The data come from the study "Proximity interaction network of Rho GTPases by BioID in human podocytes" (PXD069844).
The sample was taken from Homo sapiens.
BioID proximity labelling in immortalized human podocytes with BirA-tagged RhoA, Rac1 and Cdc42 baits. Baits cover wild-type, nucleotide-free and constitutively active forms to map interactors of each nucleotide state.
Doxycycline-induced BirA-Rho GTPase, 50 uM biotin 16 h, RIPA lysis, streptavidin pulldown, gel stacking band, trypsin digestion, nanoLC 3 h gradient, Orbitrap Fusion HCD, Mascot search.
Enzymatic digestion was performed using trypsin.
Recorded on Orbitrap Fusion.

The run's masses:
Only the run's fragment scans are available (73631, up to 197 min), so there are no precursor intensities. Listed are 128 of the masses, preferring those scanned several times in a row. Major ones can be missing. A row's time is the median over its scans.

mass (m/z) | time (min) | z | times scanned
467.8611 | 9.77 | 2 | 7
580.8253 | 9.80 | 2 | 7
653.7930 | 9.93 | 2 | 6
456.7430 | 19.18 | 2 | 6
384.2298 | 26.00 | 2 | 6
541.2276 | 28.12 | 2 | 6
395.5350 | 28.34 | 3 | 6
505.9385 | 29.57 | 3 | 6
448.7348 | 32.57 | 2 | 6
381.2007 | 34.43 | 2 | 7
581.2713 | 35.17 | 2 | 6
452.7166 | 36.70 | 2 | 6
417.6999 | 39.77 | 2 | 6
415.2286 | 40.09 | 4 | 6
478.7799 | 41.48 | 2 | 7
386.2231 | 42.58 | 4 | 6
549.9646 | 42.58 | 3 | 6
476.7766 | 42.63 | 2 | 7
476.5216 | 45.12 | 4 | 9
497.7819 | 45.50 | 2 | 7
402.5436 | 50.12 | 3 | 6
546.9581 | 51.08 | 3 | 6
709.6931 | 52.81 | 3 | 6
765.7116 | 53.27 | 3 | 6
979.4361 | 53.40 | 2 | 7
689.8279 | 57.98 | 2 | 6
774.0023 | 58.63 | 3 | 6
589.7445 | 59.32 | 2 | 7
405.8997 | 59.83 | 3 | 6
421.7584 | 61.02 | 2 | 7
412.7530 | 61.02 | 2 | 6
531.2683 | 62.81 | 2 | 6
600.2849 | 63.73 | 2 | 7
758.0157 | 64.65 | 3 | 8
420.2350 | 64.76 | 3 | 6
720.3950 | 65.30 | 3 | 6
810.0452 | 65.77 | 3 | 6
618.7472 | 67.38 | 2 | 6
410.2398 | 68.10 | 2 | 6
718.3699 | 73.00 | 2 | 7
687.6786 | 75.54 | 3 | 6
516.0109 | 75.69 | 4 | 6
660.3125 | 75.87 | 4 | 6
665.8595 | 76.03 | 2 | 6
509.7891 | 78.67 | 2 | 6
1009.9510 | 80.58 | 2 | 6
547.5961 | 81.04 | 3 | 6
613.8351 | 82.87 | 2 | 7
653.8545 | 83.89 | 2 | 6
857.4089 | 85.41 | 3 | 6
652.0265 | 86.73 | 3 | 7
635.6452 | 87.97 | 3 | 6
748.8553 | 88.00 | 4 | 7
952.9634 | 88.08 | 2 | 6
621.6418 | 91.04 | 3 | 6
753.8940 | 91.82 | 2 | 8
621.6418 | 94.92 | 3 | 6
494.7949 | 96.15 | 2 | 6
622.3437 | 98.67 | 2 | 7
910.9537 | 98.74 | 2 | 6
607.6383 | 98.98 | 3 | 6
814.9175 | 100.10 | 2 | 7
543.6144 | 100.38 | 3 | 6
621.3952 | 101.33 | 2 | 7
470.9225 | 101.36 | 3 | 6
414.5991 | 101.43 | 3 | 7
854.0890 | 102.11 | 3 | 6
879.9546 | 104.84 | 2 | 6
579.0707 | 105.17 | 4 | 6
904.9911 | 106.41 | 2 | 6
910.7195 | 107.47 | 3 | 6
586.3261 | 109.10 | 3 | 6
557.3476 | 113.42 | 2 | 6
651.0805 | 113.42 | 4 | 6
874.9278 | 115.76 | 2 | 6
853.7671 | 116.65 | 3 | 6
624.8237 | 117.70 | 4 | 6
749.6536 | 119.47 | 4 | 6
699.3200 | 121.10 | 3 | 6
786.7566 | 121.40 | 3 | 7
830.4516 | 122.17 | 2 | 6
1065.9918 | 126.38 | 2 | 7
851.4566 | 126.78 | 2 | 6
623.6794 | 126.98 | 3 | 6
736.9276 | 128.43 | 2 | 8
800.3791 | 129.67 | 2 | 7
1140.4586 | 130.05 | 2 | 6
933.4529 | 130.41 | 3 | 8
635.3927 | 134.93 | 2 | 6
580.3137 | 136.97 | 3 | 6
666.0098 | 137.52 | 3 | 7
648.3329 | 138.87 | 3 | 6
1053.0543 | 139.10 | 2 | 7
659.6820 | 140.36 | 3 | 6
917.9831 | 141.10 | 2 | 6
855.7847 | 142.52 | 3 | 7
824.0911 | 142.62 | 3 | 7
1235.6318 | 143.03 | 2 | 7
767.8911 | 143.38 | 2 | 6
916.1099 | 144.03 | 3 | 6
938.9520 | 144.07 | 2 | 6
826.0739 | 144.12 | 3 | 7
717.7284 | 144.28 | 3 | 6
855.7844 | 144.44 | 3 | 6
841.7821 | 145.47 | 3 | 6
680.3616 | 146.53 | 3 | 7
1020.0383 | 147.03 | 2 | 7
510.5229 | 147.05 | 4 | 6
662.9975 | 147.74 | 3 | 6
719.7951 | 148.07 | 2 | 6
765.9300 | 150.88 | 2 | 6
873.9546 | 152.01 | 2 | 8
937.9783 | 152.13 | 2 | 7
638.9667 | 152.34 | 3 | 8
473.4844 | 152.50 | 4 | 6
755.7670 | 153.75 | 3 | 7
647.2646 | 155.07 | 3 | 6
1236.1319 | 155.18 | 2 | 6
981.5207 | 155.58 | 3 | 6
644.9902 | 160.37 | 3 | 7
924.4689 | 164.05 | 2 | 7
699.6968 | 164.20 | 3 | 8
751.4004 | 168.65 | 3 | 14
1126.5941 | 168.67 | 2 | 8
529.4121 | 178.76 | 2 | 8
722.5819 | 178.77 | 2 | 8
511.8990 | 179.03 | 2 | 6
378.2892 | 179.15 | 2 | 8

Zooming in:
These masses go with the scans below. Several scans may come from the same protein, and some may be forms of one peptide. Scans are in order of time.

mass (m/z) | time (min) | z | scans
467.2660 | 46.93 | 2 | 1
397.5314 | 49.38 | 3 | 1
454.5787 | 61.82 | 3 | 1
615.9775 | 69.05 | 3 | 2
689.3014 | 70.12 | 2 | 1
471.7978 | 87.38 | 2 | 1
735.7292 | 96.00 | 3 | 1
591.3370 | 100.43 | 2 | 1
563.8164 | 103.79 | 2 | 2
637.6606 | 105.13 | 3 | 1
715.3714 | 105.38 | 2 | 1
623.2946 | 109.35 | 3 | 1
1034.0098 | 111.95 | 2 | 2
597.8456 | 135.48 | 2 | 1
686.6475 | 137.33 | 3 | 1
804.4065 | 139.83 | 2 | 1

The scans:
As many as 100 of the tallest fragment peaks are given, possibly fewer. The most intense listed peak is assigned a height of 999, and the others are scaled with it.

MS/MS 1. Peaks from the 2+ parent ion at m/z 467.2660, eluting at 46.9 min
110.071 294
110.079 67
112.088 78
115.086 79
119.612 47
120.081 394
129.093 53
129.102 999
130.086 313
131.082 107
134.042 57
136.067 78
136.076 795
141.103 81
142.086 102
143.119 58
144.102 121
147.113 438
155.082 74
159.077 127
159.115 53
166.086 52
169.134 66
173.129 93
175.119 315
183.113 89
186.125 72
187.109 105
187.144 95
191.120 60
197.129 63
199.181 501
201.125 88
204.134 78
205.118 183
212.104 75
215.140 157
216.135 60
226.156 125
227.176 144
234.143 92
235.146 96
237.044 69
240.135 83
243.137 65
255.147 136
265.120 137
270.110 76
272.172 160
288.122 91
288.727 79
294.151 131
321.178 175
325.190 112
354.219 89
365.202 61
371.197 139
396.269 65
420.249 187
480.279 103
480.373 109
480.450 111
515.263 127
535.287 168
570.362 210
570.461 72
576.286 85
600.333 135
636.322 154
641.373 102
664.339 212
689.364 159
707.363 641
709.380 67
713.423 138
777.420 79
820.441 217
Peak annotations:
- 147.113: y1
- 234.143: y2
- 321.178: y3
- 420.249: y4
- 636.322: y6
- 707.363: y7
- 820.441: y8
- 227.176: b2
- 129.102: y1-H2O
- 130.086: y1-NH3
- 216.135: y2-H2O
- 199.181: a2
- 270.110: internal ATD-H2O
- 288.122: internal ATD
Ranked matches:
1) ILATDVSSK: 99%
Protein: Centromere protein C (CENPC, Q03188)

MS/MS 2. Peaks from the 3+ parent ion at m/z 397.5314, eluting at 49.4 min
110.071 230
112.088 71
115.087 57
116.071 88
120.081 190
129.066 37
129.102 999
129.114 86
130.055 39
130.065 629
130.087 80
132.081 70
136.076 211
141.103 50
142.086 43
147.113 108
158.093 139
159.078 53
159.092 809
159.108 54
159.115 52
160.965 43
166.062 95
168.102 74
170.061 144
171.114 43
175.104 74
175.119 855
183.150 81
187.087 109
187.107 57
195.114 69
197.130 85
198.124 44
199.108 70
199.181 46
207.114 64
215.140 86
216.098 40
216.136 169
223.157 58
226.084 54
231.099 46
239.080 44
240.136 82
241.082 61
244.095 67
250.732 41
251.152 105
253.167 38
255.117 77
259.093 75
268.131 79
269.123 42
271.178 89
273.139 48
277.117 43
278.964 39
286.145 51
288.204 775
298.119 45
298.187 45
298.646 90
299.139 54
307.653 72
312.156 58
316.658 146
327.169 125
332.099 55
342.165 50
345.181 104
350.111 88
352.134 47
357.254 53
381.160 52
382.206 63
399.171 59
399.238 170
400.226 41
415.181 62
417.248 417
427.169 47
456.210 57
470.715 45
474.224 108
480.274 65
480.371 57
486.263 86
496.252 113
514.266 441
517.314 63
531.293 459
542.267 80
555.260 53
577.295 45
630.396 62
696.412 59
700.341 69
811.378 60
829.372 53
Peak annotations:
- 175.119: y1
- 288.204: y2
- 417.248: y3
- 531.293: y4
- 216.136: b2
- 345.181: b3
- 474.224: b4
- 158.093: y1-NH3
- 271.178: y2-NH3
- 399.238: y3-H2O
- 400.226: y3-NH3
- 514.266: y4-NH3
- 700.341: y5-NH3
- 198.124: b2-H2O
- 199.108: b2-NH3
- 327.169: b3-H2O
- 456.210: b4-H2O
- 216.098: internal NE-CO
- 226.084: internal NE-H2O
- 231.099: internal EE-CO
- 241.082: internal EE-H2O
- 244.095: internal NE
- 259.093: internal EE
- 112.088: immonium R-NH3
- 129.114: immonium R
- 159.092: immonium W
Ranked matches:
1) SKEEWNEIR: 99%
Protein: Phosphatase and actin regulator 4 (PHACTR4, Q8IZ21)

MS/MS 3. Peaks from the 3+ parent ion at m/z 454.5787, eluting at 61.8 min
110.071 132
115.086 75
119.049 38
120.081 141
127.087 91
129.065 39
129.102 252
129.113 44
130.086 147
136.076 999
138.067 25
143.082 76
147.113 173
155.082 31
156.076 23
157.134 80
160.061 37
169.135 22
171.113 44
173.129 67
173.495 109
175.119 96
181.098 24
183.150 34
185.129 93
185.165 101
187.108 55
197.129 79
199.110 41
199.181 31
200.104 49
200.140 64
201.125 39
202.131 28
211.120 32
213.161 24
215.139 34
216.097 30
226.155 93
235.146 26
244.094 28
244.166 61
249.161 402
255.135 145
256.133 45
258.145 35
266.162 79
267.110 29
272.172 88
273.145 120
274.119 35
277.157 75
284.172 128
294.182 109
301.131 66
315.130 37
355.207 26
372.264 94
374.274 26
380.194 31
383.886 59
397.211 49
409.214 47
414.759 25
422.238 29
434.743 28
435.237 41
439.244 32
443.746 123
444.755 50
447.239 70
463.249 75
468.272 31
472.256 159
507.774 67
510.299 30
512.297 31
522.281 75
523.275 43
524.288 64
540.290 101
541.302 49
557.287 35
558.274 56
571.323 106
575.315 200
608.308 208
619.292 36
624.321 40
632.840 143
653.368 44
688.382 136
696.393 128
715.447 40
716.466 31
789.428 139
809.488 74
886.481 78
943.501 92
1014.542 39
Peak annotations:
- 147.113: y1
- 284.172: y2
- 447.239: y3
- 688.382: y5
- 789.428: y6
- 886.481: y7
- 443.746: y7(2+)
- 943.501: y8
- 472.256: y8(2+)
- 1014.542: y9
- 507.774: y9(2+)
- 277.157: b2
- 608.308: b11(2+)
- 129.102: y1-H2O
- 130.086: y1-NH3
- 266.162: y2-H2O
- 557.287: y4-H2O
- 558.274: y4-NH3
- 434.743: y7-H2O(2+)
- 435.237: y7-NH3(2+)
- 463.249: y8-H2O(2+)
- 249.161: a2
- 115.086: internal AA-CO
- 127.087: internal GP-CO
- 129.065: internal AG
- 143.082: internal AA
- 155.082: internal GP
- 157.134: internal LA-CO
- 171.113: internal PT-CO
- 181.098: internal PT-H2O
- 185.129: internal LA
- 197.129: internal TI-H2O
- 199.110: internal PT
- 200.104: internal AAG
- 215.139: internal TI
- 301.131: internal YH
- 110.071: immonium H
- 136.076: immonium Y
Ranked matches:
1) YLAAGPTIQYHK: 99%
Protein: Vang-like protein 2 (VANGL2, Q9ULK5)

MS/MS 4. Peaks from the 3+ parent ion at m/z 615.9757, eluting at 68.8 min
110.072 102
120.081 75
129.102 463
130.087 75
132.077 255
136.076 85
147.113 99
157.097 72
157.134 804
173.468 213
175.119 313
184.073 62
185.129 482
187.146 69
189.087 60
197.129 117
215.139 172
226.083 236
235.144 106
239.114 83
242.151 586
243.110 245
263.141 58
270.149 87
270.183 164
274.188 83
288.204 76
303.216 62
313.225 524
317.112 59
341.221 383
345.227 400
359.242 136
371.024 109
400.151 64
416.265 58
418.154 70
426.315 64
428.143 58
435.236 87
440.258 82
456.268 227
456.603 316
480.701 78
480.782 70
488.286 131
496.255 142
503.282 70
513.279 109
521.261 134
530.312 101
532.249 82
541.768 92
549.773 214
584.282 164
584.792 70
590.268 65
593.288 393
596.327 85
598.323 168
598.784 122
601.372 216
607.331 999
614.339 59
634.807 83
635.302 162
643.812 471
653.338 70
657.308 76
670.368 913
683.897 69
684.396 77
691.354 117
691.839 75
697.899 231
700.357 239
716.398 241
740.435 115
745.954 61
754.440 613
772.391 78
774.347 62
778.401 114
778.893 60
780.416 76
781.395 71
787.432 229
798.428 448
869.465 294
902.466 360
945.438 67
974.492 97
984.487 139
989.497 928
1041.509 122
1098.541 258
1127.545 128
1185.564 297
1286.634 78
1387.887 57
Peak annotations: none made
Ranked matches: unidentified

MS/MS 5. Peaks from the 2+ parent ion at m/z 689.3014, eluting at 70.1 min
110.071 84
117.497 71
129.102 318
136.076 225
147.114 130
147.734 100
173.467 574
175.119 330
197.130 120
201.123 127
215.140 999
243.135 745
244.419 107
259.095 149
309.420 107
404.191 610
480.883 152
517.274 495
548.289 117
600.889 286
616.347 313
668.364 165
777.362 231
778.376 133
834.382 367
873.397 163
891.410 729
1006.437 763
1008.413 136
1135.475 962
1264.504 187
Peak annotations:
- 175.119: y1
- 404.191: y4
- 517.274: y5
- 616.347: y6
- 777.362: y7
- 834.382: y8
- 891.410: y9
- 1006.437: y10
- 1135.475: y11
- 1264.504: y12
- 243.135: b2
- 873.397: y9-H2O
- 215.140: a2
- 259.095: internal EE
Ranked matches:
1) LEEDGGC[+58.0055]VIGGDR: 99%
Protein: Deubiquitinating protein VCPIP1 (VCPIP1, Q96JH7)

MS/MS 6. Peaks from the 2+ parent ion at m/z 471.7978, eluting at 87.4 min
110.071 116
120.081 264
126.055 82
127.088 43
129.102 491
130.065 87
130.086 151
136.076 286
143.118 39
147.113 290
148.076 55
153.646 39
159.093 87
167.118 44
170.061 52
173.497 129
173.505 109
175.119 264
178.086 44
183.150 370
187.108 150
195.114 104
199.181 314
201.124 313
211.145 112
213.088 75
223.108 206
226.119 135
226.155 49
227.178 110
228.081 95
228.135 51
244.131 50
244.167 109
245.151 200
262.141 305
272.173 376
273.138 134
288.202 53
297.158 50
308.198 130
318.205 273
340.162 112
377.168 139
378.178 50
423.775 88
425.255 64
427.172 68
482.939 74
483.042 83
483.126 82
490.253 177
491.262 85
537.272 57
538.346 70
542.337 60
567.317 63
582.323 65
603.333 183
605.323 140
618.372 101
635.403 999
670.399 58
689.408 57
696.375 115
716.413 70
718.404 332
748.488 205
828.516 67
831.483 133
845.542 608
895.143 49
Peak annotations:
- 175.119: y1
- 288.202: y2
- 425.255: y3
- 538.346: y4
- 635.403: y5
- 318.205: y5(2+)
- 748.488: y6
- 845.542: y7
- 195.114: b2
- 308.198: b3
- 618.372: y5-NH3
- 828.516: y7-NH3
- 167.118: a2
- 110.071: immonium H
Ranked matches:
1) PPLPLHIR: 99%
Protein: Phosphatase and actin regulator 4 (PHACTR4, Q8IZ21)

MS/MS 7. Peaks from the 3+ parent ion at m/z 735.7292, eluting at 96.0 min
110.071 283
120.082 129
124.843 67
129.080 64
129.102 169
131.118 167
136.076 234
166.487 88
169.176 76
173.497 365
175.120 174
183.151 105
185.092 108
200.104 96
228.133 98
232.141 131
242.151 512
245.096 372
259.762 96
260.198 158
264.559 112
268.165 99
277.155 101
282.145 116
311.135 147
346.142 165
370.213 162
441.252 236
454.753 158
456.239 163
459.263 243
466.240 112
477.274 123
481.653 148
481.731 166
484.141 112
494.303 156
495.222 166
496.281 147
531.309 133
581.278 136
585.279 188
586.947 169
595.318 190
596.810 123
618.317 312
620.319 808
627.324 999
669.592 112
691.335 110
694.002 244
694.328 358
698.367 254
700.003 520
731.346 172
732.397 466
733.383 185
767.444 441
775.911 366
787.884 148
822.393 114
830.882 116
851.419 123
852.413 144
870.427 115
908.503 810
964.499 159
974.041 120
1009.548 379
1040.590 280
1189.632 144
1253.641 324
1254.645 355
Peak annotations:
- 175.120: y1
- 456.239: y4
- 585.279: y5
- 698.367: y6
- 908.503: y8
- 454.753: y8(2+)
- 1009.548: y9
- 1253.641: y11
- 627.324: y11(2+)
- 732.397: y13(2+)
- 775.911: y14(2+)
- 242.151: b2
- 370.213: b3
- 441.252: b4
- 496.281: y9-H2O(2+)
- 618.317: y11-H2O(2+)
- 110.071: immonium H
- 1254.645: y11 isotope
Ranked matches:
1) IQQALTSPLPM[+15.9949]TPILEGSHR: 99%
Protein: Phosphatase and actin regulator 4 (PHACTR4, Q8IZ21)

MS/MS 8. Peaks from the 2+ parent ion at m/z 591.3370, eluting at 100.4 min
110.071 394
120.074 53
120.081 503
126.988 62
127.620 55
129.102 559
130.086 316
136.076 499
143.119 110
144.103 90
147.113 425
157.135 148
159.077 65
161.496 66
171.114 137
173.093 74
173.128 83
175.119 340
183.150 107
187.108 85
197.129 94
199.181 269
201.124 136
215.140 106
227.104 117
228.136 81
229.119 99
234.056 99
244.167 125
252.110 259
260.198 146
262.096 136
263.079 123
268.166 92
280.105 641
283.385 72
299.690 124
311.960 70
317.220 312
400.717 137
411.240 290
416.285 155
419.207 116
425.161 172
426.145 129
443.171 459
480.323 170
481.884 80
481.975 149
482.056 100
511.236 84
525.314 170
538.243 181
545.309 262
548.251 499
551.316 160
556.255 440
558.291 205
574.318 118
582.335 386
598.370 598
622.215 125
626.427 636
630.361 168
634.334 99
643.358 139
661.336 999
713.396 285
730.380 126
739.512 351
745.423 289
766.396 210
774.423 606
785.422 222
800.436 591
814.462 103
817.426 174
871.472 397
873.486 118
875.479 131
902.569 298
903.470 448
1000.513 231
Peak annotations:
- 147.113: y1
- 260.198: y2
- 317.220: y3
- 416.285: y4
- 626.427: y6
- 739.512: y7
- 902.569: y8
- 280.105: b2
- 443.171: b3
- 556.255: b4
- 766.396: b6
- 129.102: y1-H2O
- 130.086: y1-NH3
- 262.096: b2-H2O
- 263.079: b2-NH3
- 425.161: b3-H2O
- 426.145: b3-NH3
- 538.243: b4-H2O
- 252.110: a2
- 582.335: precursor-H2O(2+)
- 480.323: internal PLVGI
- 110.071: immonium H
- 136.076: immonium Y
Ranked matches:
1) [+27.9949]-NHYIPLVGIK: 85%
2) another sequence or form: 15%
Protein: Deubiquitinating protein VCPIP1 (VCPIP1, Q96JH7)

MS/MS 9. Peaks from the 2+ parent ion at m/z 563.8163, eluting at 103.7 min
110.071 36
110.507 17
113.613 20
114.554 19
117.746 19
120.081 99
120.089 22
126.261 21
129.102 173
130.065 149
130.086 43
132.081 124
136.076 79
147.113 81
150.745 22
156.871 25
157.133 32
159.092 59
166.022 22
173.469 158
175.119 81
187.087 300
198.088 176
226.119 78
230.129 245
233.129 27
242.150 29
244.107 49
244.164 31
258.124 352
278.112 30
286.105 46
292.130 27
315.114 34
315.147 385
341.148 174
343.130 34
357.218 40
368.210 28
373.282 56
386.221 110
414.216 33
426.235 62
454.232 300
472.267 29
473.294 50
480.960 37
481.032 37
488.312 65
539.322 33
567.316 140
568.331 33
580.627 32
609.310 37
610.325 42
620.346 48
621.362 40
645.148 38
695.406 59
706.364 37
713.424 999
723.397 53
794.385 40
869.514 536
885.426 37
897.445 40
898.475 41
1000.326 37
Peak annotations:
- 147.113: y1
- 373.282: y3
- 488.312: y4
- 713.424: y6
- 357.218: y6(2+)
- 869.514: y8
- 258.124: b2
- 315.147: b3
- 414.216: b4
- 129.102: y1-H2O
- 130.086: y1-NH3
- 695.406: y6-H2O
- 230.129: a2
- 386.221: a4
- 226.119: internal PQ
- 244.107: internal WG
- 341.148: internal PQD
- 454.232: internal PQDL
- 567.316: internal PQDLI
- 159.092: immonium W
Ranked matches:
1) AWGVPQDLIK: 99%
Protein: Deubiquitinating protein VCPIP1 (VCPIP1, Q96JH7)

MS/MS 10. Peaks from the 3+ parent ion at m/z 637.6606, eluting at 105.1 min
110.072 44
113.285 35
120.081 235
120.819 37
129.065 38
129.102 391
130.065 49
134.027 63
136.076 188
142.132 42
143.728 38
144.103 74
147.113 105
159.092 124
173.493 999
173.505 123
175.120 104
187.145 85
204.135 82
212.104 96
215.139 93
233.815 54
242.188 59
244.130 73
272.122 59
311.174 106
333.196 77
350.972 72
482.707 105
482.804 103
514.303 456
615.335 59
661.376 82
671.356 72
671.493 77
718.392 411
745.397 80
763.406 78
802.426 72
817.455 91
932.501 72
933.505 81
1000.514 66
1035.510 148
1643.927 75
Peak annotations:
- 147.113: y1
- 204.135: y2
- 514.303: y5
- 661.376: y6
- 718.392: y7
- 817.455: y8
- 1035.510: y10
- 763.406: b7
- 933.505: b9
- 129.102: y1-H2O
- 745.397: b7-H2O
- 311.174: internal PNV
- 120.081: immonium F
- 136.076: immonium Y
Ranked matches:
1) YKDGVVTIGC[+58.0055]VGFPNVGK: 99%
Protein: Guanine nucleotide-binding protein-like 1 (GNL1, P36915)

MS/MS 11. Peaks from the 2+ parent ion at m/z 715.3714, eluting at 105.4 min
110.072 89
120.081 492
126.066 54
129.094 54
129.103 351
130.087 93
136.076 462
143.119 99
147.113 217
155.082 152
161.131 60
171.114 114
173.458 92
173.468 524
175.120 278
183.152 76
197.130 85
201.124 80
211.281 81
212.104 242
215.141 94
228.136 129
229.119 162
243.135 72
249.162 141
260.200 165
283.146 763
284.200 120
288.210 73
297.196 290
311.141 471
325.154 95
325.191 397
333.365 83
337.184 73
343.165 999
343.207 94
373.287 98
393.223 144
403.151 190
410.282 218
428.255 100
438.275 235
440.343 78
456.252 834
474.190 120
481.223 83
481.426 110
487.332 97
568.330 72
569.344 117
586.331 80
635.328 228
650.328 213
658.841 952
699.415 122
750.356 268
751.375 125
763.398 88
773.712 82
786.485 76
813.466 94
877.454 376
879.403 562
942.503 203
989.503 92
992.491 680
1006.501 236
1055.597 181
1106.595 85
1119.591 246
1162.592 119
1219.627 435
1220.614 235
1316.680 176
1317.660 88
Peak annotations:
- 175.120: y1
- 288.210: y2
- 635.328: y5
- 750.356: y6
- 879.403: y7
- 992.491: y8
- 1162.592: y10
- 1219.627: y11
- 1316.680: y12
- 658.841: y12(2+)
- 325.191: b4
- 438.275: b5
- 650.328: y12-NH3(2+)
- 183.152: a2
- 297.196: a4
- 410.282: a5
- 212.104: internal PGG
- 228.136: internal GGI
- 284.200: internal GII
Ranked matches:
1) IPGGIIEDSC[+58.0055]VLR: 99%
Protein: T-complex protein 1 subunit gamma (CCT3, P49368)
Probable co-eluting peptide: FYLENLEQM[+15.9949]VK (2+, m/z 715.35): y1 147.113, b2 311.141, y3 393.223, y7 877.454, y8 1006.501, y9 1119.591

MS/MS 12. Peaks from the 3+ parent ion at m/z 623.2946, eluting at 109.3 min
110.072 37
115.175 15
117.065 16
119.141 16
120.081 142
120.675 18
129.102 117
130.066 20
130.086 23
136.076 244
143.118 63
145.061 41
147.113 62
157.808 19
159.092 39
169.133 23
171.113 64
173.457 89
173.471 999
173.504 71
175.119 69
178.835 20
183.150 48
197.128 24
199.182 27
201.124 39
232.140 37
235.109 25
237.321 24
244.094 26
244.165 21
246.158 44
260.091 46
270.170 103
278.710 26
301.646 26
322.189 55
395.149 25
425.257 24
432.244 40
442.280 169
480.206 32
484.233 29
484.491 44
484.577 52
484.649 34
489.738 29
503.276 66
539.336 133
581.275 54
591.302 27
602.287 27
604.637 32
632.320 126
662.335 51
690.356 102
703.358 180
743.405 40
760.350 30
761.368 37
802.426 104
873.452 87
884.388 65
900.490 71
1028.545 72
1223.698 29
Peak annotations:
- 175.119: y1
- 246.158: y2
- 432.244: y3
- 503.276: y4
- 632.320: y5
- 703.358: y6
- 802.426: y7
- 873.452: y8
- 171.113: b2
- 143.118: a2
- 159.092: immonium W
Ranked matches:
1) AVC[+58.0055]M[+15.9949]LSNTTAVAEAWAR: 99%
Protein: Tubulin alpha-1C chain (TUBA1C, Q9BQE3)

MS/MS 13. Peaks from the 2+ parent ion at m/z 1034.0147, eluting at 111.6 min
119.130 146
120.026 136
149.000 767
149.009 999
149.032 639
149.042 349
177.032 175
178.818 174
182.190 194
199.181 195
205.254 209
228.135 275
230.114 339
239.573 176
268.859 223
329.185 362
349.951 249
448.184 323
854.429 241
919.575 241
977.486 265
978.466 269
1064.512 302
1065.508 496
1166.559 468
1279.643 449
Peak annotations: none made
Ranked matches: no reliable match

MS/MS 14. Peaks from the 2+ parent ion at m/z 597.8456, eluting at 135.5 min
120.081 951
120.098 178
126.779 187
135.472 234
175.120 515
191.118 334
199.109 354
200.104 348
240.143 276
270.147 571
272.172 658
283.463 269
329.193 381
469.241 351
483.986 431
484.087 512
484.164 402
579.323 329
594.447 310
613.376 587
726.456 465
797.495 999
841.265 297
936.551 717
Peak annotations:
- 175.120: y1
- 272.172: y2
- 613.376: y5
- 726.456: y6
- 797.495: y7
- 199.109: b2
- 270.147: b3
- 469.241: b5
- 200.104: internal AQ
Ranked matches:
1) [+27.9949]-AVAQALEVIPR: 85%
2) another sequence or form: 15%
Protein: T-complex protein 1 subunit gamma (CCT3, P49368)

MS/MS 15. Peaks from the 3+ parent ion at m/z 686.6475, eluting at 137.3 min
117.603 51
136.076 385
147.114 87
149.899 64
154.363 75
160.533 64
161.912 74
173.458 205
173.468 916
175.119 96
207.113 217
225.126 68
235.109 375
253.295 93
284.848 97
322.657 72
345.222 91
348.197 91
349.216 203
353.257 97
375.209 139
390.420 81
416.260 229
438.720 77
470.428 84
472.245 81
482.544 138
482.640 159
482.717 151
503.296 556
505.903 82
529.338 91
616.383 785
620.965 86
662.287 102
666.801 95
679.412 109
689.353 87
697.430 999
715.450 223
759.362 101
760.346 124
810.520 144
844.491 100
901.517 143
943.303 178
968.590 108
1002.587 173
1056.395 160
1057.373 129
Peak annotations:
- 175.119: y1
- 345.222: y3
- 416.260: y4
- 503.296: y5
- 616.383: y6
- 715.450: y7
- 844.491: y8
- 901.517: y9
- 943.303: b7
- 1056.395: b8
- 697.430: y7-H2O
- 349.216: y7-H2O(2+)
Ranked matches:
1) C[+58.0055]DSC[+58.0055]RDFITGEVISALGR: 99%
Protein: Actin-binding LIM protein 3 (ABLIM3, O94929)

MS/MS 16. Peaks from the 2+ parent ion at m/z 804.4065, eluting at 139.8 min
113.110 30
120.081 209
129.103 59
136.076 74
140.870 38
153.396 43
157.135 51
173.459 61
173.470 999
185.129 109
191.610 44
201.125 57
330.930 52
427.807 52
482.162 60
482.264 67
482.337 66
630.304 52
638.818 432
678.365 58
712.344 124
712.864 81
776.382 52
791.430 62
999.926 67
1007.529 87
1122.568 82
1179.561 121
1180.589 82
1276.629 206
Peak annotations:
- 678.365: y5
- 791.430: y6
- 1007.529: y8
- 1122.568: y9
- 1179.561: y10
- 1276.629: y11
- 638.818: y11(2+)
- 712.344: y12(2+)
- 185.129: b2
- 630.304: y11-NH3(2+)
- 157.135: a2
- 120.081: immonium F
Ranked matches:
1) ALFPGDSEIDQLFR: 90%
Protein: Cyclin-dependent kinase 2 (CDK2, P24941) (or a close relative)

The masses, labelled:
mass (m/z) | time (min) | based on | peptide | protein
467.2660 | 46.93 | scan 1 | ILATDVSSK | CENPC
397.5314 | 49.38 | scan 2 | SKEEWNEIR | PHACTR4
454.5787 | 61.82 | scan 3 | YLAAGPTIQYHK | VANGL2
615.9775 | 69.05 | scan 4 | not assigned | -
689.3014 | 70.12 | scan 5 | LEEDGGC[+58.0055]VIGGDR | VCPIP1
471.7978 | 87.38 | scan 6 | PPLPLHIR | PHACTR4
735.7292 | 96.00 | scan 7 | IQQALTSPLPM[+15.9949]TPILEGSHR | PHACTR4
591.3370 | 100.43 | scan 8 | [+27.9949]-NHYIPLVGIK | VCPIP1
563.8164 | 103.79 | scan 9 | AWGVPQDLIK | VCPIP1
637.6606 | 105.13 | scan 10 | YKDGVVTIGC[+58.0055]VGFPNVGK | GNL1
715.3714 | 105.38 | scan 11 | IPGGIIEDSC[+58.0055]VLR | CCT3
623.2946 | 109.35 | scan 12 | AVC[+58.0055]M[+15.9949]LSNTTAVAEAWAR | TUBA1C
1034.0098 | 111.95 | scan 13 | not assigned | -
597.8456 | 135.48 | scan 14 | [+27.9949]-AVAQALEVIPR | CCT3
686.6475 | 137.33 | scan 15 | C[+58.0055]DSC[+58.0055]RDFITGEVISALGR | ABLIM3
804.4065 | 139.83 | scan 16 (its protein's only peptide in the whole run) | ALFPGDSEIDQLFR | CDK2 (or a close relative) (rests on one peptide)

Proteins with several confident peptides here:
- Scans 2, 6 and 7: 3 peptides of Phosphatase and actin regulator 4 (PHACTR4, Q8IZ21). These scans cover residues 413-440 and 570-578 of its 702 residues.
- Scans 5, 8 and 9: 3 peptides of Deubiquitinating protein VCPIP1 (VCPIP1, Q96JH7). These scans cover residues 353-362, 377-386 and 391-403 of its 1222 residues.
- Scans 11 and 14: 2 peptides of T-complex protein 1 subunit gamma (CCT3, P49368). These scans cover residues 204-216 and 439-449 of its 545 residues.